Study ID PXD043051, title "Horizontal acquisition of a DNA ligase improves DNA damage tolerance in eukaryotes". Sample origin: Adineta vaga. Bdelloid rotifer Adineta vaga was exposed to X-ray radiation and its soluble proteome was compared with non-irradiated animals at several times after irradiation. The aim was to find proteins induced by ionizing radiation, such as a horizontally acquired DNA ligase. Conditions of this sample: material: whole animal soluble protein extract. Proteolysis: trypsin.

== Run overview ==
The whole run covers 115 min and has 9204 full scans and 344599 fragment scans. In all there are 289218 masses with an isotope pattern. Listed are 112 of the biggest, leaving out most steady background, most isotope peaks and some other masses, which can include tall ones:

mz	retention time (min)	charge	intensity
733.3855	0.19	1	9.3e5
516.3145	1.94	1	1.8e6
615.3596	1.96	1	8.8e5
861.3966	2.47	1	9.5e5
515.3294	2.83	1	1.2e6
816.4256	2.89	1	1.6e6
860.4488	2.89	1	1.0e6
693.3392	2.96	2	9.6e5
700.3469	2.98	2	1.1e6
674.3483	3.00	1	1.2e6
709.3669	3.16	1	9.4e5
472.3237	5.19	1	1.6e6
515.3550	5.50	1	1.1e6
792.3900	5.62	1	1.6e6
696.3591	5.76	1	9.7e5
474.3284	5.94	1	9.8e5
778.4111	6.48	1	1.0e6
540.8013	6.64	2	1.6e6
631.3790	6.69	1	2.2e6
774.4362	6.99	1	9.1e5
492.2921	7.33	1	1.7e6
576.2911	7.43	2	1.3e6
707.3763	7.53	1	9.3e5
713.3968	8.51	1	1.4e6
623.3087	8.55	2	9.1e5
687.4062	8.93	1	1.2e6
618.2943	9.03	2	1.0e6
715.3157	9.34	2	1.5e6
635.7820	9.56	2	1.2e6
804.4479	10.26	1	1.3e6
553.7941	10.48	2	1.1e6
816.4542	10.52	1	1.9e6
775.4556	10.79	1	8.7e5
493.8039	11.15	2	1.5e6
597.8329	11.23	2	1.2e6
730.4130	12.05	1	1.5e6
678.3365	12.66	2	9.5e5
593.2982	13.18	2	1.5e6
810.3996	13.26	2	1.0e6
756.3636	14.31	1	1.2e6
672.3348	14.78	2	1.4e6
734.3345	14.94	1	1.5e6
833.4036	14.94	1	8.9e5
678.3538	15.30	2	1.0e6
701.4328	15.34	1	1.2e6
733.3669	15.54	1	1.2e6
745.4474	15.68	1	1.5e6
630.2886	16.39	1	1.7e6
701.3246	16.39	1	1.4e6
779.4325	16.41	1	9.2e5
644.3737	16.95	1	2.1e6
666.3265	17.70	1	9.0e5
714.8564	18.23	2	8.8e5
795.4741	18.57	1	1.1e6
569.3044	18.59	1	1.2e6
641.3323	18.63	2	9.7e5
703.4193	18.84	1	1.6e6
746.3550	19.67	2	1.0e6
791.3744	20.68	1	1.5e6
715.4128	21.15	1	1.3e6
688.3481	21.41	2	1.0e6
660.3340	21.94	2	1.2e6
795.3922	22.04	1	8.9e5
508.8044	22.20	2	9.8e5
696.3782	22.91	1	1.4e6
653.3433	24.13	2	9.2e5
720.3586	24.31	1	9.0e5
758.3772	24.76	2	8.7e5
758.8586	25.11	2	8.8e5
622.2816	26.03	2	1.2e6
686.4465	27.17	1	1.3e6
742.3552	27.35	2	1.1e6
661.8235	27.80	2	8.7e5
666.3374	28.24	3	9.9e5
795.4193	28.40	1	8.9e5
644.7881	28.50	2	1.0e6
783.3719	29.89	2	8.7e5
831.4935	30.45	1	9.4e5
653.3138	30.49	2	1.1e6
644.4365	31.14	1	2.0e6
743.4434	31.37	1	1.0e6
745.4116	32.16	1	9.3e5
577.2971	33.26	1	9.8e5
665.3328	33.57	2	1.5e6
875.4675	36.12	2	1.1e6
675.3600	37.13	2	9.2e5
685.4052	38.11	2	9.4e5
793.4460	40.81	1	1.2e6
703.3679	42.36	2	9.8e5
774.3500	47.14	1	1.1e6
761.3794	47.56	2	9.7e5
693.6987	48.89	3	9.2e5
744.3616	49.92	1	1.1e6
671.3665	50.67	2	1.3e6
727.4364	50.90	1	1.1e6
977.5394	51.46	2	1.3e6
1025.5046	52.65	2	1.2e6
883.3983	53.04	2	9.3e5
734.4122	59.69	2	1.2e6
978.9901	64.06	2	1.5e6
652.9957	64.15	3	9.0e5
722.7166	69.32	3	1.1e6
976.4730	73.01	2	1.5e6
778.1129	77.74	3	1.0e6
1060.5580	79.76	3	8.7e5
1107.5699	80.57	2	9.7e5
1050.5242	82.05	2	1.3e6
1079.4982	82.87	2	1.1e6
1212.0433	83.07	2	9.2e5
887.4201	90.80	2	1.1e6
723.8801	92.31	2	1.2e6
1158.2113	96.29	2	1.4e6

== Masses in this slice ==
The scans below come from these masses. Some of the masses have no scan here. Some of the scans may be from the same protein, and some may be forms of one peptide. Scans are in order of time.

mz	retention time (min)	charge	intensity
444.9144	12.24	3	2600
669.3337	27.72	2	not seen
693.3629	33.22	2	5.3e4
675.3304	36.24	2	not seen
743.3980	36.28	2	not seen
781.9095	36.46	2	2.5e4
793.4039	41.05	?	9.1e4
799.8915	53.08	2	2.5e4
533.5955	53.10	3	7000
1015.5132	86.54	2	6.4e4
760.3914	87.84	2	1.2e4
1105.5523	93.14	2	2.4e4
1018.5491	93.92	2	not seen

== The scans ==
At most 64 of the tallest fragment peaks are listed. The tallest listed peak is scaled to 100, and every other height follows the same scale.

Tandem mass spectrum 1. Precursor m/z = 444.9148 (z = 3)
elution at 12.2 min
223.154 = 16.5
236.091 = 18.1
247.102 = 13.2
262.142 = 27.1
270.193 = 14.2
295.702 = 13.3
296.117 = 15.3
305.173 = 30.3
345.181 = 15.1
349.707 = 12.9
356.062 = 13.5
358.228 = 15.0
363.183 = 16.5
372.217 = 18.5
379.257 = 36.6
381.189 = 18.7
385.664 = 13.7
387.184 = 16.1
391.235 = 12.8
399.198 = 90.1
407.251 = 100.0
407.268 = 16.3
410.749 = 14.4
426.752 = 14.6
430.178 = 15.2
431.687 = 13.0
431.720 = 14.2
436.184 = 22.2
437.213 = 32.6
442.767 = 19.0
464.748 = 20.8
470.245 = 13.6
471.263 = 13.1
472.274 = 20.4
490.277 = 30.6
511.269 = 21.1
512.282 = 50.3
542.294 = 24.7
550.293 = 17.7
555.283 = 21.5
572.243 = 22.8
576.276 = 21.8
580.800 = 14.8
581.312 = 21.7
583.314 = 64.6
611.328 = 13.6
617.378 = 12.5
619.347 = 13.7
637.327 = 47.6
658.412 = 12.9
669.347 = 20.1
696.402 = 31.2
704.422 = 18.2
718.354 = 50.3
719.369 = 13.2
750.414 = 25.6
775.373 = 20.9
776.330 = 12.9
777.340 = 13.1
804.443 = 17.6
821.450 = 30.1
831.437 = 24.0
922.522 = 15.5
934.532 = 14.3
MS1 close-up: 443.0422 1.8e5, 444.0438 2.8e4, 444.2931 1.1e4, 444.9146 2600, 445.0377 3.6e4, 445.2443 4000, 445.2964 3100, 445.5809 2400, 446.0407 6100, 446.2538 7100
Peptide: HLKEELAIHDK
Estimated confidence: 99%
From: Kinesin-like protein (EDS130_LOCUS7165, A0A813VTA4, Adineta ricciae)
Peak annotations: 223.15 (a2); 262.14 (y2); 381.19 (y3-H2O); 387.18 (internal KEE); 399.20 (y3); 437.21 (internal AIHD); 490.28 (b4-H2O); 512.28 (y4); 583.31 (y5); 637.33 (b5); 696.40 (y6); 750.41 (b6); 821.45 (b7); 934.53 (b8)

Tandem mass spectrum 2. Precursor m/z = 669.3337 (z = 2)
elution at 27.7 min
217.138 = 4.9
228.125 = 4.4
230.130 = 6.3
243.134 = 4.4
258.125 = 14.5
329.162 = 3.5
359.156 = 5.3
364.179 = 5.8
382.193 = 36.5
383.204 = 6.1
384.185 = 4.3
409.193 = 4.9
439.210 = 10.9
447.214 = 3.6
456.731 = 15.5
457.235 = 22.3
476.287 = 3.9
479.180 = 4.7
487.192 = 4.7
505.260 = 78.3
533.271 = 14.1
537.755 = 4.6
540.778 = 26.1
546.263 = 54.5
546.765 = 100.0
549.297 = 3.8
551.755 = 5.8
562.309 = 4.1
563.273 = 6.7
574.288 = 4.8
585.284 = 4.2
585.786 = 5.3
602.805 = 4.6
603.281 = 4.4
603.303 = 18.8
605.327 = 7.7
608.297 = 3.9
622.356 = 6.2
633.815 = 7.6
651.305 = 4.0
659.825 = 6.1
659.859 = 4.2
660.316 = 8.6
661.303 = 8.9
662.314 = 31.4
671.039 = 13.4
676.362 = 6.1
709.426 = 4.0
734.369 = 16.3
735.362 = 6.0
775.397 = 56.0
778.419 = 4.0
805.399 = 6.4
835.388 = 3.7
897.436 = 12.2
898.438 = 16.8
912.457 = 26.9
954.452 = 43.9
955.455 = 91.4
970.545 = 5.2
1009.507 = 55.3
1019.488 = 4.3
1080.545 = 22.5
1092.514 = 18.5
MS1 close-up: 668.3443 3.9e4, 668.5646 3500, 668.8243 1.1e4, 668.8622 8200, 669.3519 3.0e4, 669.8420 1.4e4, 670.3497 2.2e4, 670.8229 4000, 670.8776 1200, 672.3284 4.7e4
Peptide: AWAPHLEQETR
Estimated confidence: 99%
From: Uncharacterized protein (XAT740_LOCUS24223, A0A814WXI7, Adineta ricciae)
Peak annotations: 230.13 (a2); 258.13 (b2); 329.16 (b3); 359.16 (internal QET); 456.73 (y7++); 505.26 (y8++); 533.27 (y4); 540.78 (y9++); 563.27 (b5); 633.82 (y10++); 662.31 (y5); 676.36 (b6); 775.40 (y6); 805.40 (b7); 912.46 (y7); 1009.51 (y8); 1080.55 (y9)

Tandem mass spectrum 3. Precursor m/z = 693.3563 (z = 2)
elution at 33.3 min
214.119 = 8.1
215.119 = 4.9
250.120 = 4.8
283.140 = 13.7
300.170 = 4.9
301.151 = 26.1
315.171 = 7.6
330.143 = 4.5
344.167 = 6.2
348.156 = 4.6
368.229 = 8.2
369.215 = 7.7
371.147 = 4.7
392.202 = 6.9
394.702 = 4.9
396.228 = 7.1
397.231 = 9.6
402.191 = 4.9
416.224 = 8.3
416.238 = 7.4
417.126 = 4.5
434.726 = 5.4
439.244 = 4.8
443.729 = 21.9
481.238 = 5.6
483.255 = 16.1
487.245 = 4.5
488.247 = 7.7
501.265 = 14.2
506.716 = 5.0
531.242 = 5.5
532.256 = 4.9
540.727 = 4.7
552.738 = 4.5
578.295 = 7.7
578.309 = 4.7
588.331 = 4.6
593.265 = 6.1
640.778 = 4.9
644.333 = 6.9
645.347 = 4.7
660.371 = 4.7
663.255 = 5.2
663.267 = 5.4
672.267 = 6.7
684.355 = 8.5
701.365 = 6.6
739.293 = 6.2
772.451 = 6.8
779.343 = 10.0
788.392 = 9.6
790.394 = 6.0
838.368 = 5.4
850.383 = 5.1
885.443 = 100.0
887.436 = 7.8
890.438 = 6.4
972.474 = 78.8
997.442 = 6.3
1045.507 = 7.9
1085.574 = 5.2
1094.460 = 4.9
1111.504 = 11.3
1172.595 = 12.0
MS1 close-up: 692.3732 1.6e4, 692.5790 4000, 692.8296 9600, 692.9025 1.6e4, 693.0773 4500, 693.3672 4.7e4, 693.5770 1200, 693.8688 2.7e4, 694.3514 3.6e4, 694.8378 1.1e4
Peptide: no reliable match

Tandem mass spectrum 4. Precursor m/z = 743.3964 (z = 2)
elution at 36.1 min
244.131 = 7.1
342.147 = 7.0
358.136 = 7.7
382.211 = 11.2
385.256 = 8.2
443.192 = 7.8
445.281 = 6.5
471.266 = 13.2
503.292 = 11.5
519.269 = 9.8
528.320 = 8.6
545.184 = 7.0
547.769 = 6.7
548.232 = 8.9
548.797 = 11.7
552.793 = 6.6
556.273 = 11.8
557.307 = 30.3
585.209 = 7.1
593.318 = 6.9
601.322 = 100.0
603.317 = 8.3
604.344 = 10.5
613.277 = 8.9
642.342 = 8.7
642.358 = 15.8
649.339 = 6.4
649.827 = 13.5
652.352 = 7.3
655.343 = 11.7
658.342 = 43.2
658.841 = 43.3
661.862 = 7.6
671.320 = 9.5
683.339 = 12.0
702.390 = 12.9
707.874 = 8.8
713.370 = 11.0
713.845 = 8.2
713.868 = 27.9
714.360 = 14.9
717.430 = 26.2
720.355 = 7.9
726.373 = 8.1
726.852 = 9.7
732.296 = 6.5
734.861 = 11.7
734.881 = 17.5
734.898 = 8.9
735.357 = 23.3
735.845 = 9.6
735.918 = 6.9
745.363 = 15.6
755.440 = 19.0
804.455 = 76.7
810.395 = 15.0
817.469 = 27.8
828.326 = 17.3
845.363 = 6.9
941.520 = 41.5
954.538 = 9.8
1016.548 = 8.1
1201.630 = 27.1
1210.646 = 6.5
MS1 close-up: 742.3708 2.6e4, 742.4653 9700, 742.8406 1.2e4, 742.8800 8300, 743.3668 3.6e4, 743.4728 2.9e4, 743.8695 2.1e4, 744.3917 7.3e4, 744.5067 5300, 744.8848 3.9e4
Peptide: AVNPYHSLTSQLR
Estimated confidence: 75%
Runners-up: other - 25%
Peak annotations: 382.21 (b4); 471.27 (y8++); 503.29 (y4); 552.79 (y9++); 601.32 (y10++); 604.34 (y5); 649.34 (y11-H2O++); 649.83 (y11-NH3++); 658.34 (y11++); 658.84 (y11++ iso1); 707.87 (y12++); 717.43 (y6); 734.88 (prec-NH3++); 804.46 (y7); 941.52 (y8); 1201.63 (y10)

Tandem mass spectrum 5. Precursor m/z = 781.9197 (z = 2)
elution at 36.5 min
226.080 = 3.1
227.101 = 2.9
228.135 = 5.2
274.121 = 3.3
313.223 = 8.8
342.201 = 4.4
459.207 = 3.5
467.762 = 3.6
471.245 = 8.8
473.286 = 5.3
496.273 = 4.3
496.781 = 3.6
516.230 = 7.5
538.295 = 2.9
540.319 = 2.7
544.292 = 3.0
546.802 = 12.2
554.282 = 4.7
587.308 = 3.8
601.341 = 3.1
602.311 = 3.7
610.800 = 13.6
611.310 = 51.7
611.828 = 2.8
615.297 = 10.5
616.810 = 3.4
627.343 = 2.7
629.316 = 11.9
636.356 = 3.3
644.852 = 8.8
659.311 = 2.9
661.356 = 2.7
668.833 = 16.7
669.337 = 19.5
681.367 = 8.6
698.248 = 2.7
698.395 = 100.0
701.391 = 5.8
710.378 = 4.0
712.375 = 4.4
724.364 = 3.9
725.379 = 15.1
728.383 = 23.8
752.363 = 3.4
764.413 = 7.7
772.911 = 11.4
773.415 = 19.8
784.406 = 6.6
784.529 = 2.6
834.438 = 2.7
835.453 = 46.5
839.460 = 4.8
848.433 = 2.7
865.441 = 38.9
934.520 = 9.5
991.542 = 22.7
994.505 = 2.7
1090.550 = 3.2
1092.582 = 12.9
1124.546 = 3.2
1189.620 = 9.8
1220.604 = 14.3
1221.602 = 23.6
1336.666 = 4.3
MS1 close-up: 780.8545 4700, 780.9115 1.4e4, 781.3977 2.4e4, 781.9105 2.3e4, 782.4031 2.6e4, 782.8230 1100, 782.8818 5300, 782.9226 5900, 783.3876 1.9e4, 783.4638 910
Peptide: LLDETGVHPQQIGR
Estimated confidence: 99%
From: Hydroxymethylglutaryl-CoA synthase (EDS130_LOCUS7612, A0A813WF88, Adineta ricciae)
Peak annotations: 342.20 (b3); 459.21 (internal LDET); 467.76 (y8++); 471.25 (b4); 473.29 (y4); 496.27 (y9++); 546.80 (y10++); 554.28 (b5-H2O); 601.34 (y5); 602.31 (y11-H2O++); 629.32 (b6); 668.83 (y12++); 669.34 (y12++ iso1); 681.37 (y6-NH3); 698.40 (y6); 710.38 (b7-H2O); 725.38 (y13++); 728.38 (b7); 772.91 (prec-H2O++); 773.42 (prec-NH3++); 835.45 (y7); 865.44 (b8); 934.52 (y8); 991.54 (y9); 1090.55 (b10); 1092.58 (y10); 1336.67 (y12)

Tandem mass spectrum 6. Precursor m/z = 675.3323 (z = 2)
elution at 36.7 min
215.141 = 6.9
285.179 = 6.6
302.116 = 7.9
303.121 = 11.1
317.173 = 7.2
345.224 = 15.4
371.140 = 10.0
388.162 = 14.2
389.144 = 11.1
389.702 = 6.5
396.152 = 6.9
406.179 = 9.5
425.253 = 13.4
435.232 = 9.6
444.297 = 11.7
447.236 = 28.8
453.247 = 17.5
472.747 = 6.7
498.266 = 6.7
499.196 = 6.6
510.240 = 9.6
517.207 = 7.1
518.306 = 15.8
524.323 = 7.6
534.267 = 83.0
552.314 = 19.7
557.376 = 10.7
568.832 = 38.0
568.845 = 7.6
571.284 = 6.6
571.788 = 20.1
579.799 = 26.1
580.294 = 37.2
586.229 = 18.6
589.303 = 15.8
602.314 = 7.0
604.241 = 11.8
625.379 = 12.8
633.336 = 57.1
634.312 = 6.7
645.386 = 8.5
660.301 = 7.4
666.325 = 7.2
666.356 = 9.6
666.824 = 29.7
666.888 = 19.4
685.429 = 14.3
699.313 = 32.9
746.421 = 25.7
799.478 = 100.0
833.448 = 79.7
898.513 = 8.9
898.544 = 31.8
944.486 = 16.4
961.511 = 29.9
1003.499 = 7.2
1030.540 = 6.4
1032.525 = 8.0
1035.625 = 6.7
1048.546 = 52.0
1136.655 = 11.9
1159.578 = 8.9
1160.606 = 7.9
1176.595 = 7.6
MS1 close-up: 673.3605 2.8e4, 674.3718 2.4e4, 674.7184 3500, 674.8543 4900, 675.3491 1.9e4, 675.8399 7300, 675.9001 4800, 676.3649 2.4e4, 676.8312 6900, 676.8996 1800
Peptide: [Acetyl]-MQSQSLVSYHK
Estimated confidence: 99%
From: D-serine dehydratase-like domain-containing protein (IZO911_LOCUS6129, A0A819DMG4, Adineta steineri)
Peak annotations: 302.12 (b2); 317.17 (y5++); 371.14 (b3-H2O); 388.16 (internal SYH); 389.14 (b3); 447.24 (y3); 472.75 (y8-NH3++); 499.20 (b4-H2O); 517.21 (b4); 534.27 (y4); 579.80 (y10-H2O++); 580.29 (y10-NH3++); 586.23 (b5-H2O); 604.24 (b5); 633.34 (y5); 666.33 (prec-H2O++); 666.82 (prec-NH3++); 699.31 (b6-H2O); 746.42 (y6); 833.45 (y7); 944.49 (y8-NH3); 961.51 (y8); 1030.54 (y9-H2O); 1048.55 (y9); 1159.58 (y10-NH3); 1176.60 (y10)

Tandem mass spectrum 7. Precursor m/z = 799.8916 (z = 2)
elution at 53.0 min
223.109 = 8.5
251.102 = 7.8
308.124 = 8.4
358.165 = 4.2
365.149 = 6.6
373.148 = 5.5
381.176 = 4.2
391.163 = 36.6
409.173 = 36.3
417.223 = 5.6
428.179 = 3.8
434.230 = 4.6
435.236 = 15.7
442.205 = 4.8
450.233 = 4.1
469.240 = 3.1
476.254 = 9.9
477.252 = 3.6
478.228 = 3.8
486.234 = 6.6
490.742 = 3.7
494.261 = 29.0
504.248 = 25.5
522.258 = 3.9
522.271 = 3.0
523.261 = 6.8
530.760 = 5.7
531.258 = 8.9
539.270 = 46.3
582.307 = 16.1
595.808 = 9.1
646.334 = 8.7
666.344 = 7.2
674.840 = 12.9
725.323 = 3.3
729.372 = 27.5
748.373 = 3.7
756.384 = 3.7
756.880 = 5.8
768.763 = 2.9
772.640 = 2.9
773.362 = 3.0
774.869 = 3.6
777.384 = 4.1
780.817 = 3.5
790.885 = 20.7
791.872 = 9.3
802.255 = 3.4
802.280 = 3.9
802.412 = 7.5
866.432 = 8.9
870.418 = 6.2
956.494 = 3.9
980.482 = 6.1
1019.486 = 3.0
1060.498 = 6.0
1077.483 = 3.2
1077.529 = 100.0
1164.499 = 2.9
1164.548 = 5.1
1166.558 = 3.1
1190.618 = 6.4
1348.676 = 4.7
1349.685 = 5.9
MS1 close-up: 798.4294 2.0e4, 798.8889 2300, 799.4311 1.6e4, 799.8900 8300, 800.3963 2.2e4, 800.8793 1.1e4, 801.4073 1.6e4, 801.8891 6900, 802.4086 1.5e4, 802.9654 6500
Peptide: SYGTIPNHFFPYR
Estimated confidence: 99%
From: Uncharacterized protein (XAT740_LOCUS24223, A0A814WXI7, Adineta ricciae)
Peak annotations: 223.11 (a2); 251.10 (b2); 308.12 (b3); 381.18 (a4); 391.16 (b4-H2O); 409.17 (b4); 417.22 (y3-H2O); 435.24 (y3); 490.74 (y7++); 494.26 (a5); 504.25 (b5-H2O); 522.26 (b5); 530.76 (y8-NH3++); 539.27 (y8++); 582.31 (y4); 595.81 (y9++); 646.33 (y10++); 674.84 (y11++); 729.37 (y5); 756.38 (y12++); 756.88 (y12++ iso1); 790.89 (prec-H2O++); 866.43 (y6); 870.42 (b8); 980.48 (y7); 1060.50 (y8-NH3); 1077.53 (y8); 1164.55 (b10); 1190.62 (y9); 1348.68 (y11); 1349.69 (y11 iso1)

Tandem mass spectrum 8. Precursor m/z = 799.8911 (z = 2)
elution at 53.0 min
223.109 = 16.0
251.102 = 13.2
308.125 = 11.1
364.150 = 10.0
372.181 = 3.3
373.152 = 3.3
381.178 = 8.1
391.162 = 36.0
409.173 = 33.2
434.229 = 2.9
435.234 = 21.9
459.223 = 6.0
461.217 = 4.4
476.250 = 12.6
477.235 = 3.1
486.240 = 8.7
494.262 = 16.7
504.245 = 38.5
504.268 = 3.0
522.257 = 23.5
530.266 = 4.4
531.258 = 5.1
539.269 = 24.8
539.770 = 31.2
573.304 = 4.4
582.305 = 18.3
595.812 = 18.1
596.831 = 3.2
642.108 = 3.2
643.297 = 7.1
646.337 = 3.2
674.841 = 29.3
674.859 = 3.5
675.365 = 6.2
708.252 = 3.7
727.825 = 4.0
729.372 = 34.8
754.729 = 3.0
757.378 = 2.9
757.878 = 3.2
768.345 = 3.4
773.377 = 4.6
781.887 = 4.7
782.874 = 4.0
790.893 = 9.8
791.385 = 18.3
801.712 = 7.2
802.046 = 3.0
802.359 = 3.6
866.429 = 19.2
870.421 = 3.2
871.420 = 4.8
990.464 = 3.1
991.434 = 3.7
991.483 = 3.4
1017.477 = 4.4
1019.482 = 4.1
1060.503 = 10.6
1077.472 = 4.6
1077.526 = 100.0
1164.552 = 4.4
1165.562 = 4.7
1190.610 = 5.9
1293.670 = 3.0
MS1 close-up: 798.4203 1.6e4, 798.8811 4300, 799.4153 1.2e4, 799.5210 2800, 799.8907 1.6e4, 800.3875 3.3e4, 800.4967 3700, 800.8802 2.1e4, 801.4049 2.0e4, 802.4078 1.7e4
Same precursor as scan 7 and at about the same time. The peaks in common include scan 7's y5, y6, y8, y8++, y9, y9++, y10++ and y11++.
Peptide: SYGTIPNHFFPYR
Estimated confidence: 99%
From: Uncharacterized protein (XAT740_LOCUS24223, A0A814WXI7, Adineta ricciae)
Peak annotations: 223.11 (a2); 251.10 (b2); 308.13 (b3); 381.18 (a4); 391.16 (b4-H2O); 409.17 (b4); 435.23 (y3); 494.26 (a5); 504.25 (b5-H2O); 522.26 (b5); 539.27 (y8++); 539.77 (y8++ iso1); 582.31 (y4); 595.81 (y9++); 643.30 (internal PNHFF); 646.34 (y10++); 674.84 (y11++); 729.37 (y5); 790.89 (prec-H2O++); 791.39 (prec-NH3++); 866.43 (y6); 870.42 (b8); 1017.48 (b9); 1060.50 (y8-NH3); 1077.53 (y8); 1164.55 (b10); 1165.56 (b10 iso1); 1190.61 (y9)

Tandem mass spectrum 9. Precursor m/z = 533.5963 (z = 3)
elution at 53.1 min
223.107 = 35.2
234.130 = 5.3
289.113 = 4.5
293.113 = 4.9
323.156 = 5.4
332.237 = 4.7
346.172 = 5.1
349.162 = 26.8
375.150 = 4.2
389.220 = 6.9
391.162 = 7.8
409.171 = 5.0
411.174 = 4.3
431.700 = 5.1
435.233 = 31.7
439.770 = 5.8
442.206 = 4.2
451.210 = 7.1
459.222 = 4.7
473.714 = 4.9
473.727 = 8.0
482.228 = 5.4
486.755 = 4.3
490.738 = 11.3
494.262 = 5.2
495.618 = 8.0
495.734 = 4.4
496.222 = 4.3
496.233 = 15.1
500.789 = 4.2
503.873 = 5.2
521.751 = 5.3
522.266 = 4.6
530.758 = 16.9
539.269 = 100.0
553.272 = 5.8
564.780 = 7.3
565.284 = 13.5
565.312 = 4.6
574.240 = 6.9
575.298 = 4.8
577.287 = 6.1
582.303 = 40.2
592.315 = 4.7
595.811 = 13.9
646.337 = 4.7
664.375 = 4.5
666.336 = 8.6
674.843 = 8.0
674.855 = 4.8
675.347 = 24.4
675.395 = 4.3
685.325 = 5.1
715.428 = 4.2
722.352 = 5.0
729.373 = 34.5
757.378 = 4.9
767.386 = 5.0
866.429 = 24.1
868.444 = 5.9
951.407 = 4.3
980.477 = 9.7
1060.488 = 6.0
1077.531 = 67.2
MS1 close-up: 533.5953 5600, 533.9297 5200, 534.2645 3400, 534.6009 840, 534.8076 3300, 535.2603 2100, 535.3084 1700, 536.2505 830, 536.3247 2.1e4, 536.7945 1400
The same neutral mass as scan 8, at another charge and at about the same time. Recurring here: scan 8's y4, y5, y6, y8, y8++, y9++, y10++ and y11++.
Peptide: SYGTIPNHFFPYR
Estimated confidence: 99%
From: Uncharacterized protein (XAT740_LOCUS24223, A0A814WXI7, Adineta ricciae)
Peak annotations: 223.11 (a2); 349.16 (internal PNH); 391.16 (b4-H2O); 409.17 (b4); 435.23 (y3); 482.23 (y7-NH3++); 490.74 (y7++); 496.23 (internal PNHF); 530.76 (y8-NH3++); 539.27 (y8++); 565.28 (y4-NH3); 582.30 (y4); 595.81 (y9++); 646.34 (y10++); 666.34 (y11-NH3++); 674.84 (y11++); 729.37 (y5); 866.43 (y6); 980.48 (y7); 1060.49 (y8-NH3); 1077.53 (y8)

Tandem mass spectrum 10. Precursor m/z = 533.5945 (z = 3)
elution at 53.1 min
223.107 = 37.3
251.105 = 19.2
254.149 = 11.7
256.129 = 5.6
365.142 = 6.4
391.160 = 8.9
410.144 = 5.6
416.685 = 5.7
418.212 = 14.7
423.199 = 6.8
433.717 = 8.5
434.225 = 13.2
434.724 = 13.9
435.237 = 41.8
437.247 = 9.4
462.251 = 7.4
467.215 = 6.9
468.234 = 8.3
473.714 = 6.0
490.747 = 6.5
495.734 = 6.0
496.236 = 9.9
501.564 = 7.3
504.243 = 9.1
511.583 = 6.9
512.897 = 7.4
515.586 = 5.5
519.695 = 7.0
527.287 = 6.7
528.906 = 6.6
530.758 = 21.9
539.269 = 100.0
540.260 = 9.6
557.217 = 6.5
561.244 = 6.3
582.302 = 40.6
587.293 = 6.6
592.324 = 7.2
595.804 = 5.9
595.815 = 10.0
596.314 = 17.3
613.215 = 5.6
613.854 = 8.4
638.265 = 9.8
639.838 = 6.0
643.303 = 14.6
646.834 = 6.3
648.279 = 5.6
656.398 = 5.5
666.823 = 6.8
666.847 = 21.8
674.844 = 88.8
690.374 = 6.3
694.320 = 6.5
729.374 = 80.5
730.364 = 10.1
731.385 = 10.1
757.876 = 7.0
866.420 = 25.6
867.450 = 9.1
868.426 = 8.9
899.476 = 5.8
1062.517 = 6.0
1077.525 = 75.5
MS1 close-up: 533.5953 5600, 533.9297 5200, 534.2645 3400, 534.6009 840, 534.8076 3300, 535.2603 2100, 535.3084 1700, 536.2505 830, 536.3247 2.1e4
Same precursor as scan 9 and at about the same time. Recurring here: scan 9's y4, y5, y6, y7++, y8, y8++, y9++ and y11++.
Peptide: SYGTIPNHFFPYR
Estimated confidence: 99%
From: Uncharacterized protein (XAT740_LOCUS24223, A0A814WXI7, Adineta ricciae)
Peak annotations: 223.11 (a2); 251.11 (b2); 391.16 (b4-H2O); 418.21 (y3-NH3); 433.72 (y6++); 435.24 (y3); 490.75 (y7++); 504.24 (b5-H2O); 530.76 (y8-NH3++); 539.27 (y8++); 582.30 (y4); 587.29 (y9-NH3++); 595.80 (y9++); 643.30 (internal PNHFF); 674.84 (y11++); 729.37 (y5); 866.42 (y6); 1077.53 (y8)

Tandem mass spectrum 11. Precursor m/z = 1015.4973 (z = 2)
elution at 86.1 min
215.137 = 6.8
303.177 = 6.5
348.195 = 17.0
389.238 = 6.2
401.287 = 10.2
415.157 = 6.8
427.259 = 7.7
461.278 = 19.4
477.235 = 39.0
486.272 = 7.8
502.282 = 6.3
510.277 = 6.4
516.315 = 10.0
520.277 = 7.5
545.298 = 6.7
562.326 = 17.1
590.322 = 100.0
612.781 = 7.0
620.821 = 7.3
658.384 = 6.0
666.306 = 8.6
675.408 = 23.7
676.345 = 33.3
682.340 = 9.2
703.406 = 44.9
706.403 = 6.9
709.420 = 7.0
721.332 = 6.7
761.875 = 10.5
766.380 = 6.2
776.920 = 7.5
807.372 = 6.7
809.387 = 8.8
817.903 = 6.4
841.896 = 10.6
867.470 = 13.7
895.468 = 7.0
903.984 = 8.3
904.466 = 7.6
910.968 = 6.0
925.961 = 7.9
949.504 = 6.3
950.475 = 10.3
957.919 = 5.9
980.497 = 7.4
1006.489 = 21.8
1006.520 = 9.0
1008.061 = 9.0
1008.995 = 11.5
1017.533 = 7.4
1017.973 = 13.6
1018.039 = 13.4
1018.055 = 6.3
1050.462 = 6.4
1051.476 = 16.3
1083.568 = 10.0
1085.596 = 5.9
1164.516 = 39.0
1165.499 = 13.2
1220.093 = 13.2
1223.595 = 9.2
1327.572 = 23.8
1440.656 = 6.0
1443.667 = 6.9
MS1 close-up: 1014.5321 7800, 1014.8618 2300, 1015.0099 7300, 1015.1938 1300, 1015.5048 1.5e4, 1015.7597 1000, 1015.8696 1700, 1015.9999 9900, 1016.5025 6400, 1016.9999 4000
Peptide: IAYLEIYNDQMC[Carbamidomethyl]DLLR
Estimated confidence: 99%
From: Kinesin-like protein (EDS130_LOCUS7165, A0A813VTA4, Adineta ricciae)
Peak annotations: 348.20 (b3); 401.29 (y3); 461.28 (b4); 477.24 (internal AYLE); 516.32 (y4); 562.33 (a5); 590.32 (b5); 675.41 (a6); 676.35 (y5); 703.41 (b6); 807.37 (y6); 841.90 (y13++); 980.50 (b8); 1006.49 (prec-H2O++); 1050.46 (y8); 1164.52 (y9); 1223.60 (b10); 1327.57 (y10); 1440.66 (y11)

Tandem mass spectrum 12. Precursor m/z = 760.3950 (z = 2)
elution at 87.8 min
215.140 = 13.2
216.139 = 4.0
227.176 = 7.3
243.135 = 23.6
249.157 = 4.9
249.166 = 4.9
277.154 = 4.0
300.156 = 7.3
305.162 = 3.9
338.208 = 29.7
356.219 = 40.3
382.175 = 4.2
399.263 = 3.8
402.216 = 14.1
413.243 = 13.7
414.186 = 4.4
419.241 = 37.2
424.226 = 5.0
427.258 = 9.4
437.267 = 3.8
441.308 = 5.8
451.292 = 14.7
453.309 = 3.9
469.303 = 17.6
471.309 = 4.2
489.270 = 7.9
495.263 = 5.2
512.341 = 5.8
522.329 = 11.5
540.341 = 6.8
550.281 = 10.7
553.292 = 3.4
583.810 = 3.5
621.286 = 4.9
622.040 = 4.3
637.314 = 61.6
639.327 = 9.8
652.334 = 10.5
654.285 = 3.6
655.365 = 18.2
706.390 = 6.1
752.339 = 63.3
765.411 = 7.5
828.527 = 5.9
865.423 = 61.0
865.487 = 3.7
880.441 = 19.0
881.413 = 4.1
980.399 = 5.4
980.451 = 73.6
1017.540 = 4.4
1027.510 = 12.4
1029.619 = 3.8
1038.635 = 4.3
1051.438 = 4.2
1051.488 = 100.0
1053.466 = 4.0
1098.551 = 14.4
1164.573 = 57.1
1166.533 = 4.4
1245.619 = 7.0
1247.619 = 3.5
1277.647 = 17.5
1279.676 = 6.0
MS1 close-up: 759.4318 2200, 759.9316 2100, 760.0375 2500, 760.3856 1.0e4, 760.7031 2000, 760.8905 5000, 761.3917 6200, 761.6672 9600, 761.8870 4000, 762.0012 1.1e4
Peptide: ELLLADLDSMPFR
Estimated confidence: 99%
From: Kinesin-like protein (EDS130_LOCUS7165, A0A813VTA4, Adineta ricciae)
Peak annotations: 215.14 (a2); 227.18 (internal LL); 243.14 (b2); 300.16 (internal LAD); 305.16 (y2-NH3); 338.21 (b3-H2O); 356.22 (b3); 402.22 (y3-NH3); 419.24 (y3); 441.31 (a4); 451.29 (b4-H2O); 469.30 (b4); 512.34 (a5); 522.33 (b5-H2O); 540.34 (b5); 550.28 (y4); 637.31 (y5); 639.33 (y11++); 655.37 (b6); 752.34 (y6); 865.42 (y7); 980.45 (y8); 1051.49 (y9); 1164.57 (y10); 1277.65 (y11)

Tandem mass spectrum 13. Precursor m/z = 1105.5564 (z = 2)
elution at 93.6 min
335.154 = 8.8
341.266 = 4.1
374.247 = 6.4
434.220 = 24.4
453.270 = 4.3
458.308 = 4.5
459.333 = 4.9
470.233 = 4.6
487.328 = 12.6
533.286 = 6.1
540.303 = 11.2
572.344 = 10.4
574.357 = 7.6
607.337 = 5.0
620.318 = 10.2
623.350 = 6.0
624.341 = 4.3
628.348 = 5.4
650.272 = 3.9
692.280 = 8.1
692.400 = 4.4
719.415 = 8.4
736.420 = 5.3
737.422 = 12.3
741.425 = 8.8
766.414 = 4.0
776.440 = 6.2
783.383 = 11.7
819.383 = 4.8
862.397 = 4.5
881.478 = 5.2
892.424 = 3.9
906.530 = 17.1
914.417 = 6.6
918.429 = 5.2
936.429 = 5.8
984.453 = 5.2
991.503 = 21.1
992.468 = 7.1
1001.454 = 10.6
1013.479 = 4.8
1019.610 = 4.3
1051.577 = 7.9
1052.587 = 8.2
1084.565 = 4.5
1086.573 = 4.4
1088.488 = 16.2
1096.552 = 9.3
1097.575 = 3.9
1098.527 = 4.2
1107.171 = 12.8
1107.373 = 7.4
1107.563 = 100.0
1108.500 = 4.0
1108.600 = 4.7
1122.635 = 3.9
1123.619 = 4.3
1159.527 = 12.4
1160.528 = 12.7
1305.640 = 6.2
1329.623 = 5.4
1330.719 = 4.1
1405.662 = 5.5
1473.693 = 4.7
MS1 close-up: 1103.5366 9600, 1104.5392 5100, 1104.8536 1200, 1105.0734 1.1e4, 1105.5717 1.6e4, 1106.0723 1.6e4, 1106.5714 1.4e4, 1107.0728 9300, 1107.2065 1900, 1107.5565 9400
Peptide: ILLFSYGSGLASSMYSVVC[Carbamidomethyl]R
Estimated confidence: 99%
From: Hydroxymethylglutaryl-CoA synthase (EDS130_LOCUS7612, A0A813WF88, Adineta ricciae)
Peak annotations: 335.15 (y2); 374.25 (internal LLF); 434.22 (y3); 459.33 (a4); 487.33 (b4); 533.29 (y4); 574.36 (b5); 620.32 (y5); 719.42 (b6-H2O); 737.42 (b6); 776.44 (b7-H2O); 783.38 (y6); 862.40 (y16++); 881.48 (b8); 914.42 (y7); 992.47 (y18++); 1001.45 (y8); 1051.58 (b10); 1052.59 (b10 iso1); 1088.49 (y9); 1096.55 (prec-H2O++); 1122.64 (b11); 1159.53 (y10); 1160.53 (y10 iso1); 1329.62 (y12); 1473.69 (y14)
Looks chimeric with: LPLESPVAVIGDASGSMEVAIR, 2+, precursor 1106.09. Ions: 453.27 (b4); 458.31 (y4); 540.30 (b5); 736.42 (b7); 906.53 (b9); 1019.61 (b10); 1305.64 (y13)

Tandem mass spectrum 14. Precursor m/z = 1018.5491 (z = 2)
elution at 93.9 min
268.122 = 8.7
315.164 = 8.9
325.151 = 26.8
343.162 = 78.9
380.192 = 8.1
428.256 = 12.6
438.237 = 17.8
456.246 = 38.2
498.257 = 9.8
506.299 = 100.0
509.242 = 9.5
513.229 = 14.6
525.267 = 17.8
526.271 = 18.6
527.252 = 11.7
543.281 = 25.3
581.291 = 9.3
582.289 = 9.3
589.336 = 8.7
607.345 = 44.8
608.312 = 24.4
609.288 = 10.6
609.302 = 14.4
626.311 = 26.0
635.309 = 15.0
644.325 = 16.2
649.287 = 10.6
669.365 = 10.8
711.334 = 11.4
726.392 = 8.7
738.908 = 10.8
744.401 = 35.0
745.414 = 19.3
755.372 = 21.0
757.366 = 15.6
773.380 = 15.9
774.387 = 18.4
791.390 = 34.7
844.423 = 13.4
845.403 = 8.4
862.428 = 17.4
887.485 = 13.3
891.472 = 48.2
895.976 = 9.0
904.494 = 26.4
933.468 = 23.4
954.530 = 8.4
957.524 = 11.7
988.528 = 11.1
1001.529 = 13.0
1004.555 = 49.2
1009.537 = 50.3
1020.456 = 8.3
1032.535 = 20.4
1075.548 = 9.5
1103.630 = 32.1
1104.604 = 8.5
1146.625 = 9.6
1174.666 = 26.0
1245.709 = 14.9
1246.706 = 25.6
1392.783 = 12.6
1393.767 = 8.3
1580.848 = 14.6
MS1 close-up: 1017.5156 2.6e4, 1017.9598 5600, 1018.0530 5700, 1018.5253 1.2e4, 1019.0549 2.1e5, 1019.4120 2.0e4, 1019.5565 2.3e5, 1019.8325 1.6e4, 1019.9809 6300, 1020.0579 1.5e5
Peptide: EVNLSTFAAVLFHTPYVK
Estimated confidence: 99%
From: Hydroxymethylglutaryl-CoA synthase (EDS130_LOCUS7612, A0A813WF88, Adineta ricciae)
Peak annotations: 315.16 (a3); 325.15 (b3-H2O); 343.16 (b3); 438.24 (b4-H2O); 456.25 (b4); 506.30 (y4); 525.27 (b5-H2O); 543.28 (b5); 589.34 (y5-H2O); 607.35 (y5); 626.31 (b6-H2O); 644.33 (b6); 726.39 (y6-H2O); 738.91 (y13-NH3++); 744.40 (y6); 773.38 (b7-H2O); 791.39 (b7); 844.42 (b8-H2O); 845.40 (b8-NH3); 862.43 (b8); 891.47 (y7); 895.98 (b16++); 904.49 (y16++); 933.47 (b9); 1004.56 (y8); 1009.54 (prec-H2O++); 1032.54 (b10); 1103.63 (y9); 1174.67 (y10); 1245.71 (y11); 1392.78 (y12); 1580.85 (y14)

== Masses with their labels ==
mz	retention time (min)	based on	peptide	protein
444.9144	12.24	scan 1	HLKEELAIHDK	Kinesin-like protein (A0A813VTA4)
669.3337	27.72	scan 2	AWAPHLEQETR	Uncharacterized protein (A0A814WXI7)
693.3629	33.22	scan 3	unassigned	-
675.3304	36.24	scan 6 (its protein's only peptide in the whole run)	[Acetyl]-MQSQSLVSYHK	D-serine dehydratase-like domain-containing protein (A0A819DMG4) (rests on one peptide)
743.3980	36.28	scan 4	AVNPYHSLTSQLR (uncertain)	-
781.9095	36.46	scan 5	LLDETGVHPQQIGR	Hydroxymethylglutaryl-CoA synthase (A0A813WF88)
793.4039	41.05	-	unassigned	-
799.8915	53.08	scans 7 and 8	SYGTIPNHFFPYR	Uncharacterized protein (A0A814WXI7)
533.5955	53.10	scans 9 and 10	SYGTIPNHFFPYR	Uncharacterized protein (A0A814WXI7)
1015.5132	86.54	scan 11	IAYLEIYNDQMC[Carbamidomethyl]DLLR	Kinesin-like protein (A0A813VTA4)
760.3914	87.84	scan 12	ELLLADLDSMPFR	Kinesin-like protein (A0A813VTA4)
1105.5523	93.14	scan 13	ILLFSYGSGLASSMYSVVC[Carbamidomethyl]R	Hydroxymethylglutaryl-CoA synthase (A0A813WF88)
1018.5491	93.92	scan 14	EVNLSTFAAVLFHTPYVK	Hydroxymethylglutaryl-CoA synthase (A0A813WF88)

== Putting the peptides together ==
- Scans 1, 11 and 12: 3 peptides of Kinesin-like protein (EDS130_LOCUS7165, A0A813VTA4, Adineta ricciae). These scans cover residues 168-183, 397-407 and 778-790 of its 845 residues.
- Scans 2, 7, 8, 9 and 10: 2 peptides of Uncharacterized protein (XAT740_LOCUS24223, A0A814WXI7, Adineta ricciae). These scans cover residues 286-298 and 327-337 of its 353 residues.
- Scans 5, 13 and 14: 3 peptides of Hydroxymethylglutaryl-CoA synthase (EDS130_LOCUS7612, A0A813WF88, Adineta ricciae). These scans cover residues 105-118, 288-305 and 404-423 of its 537 residues.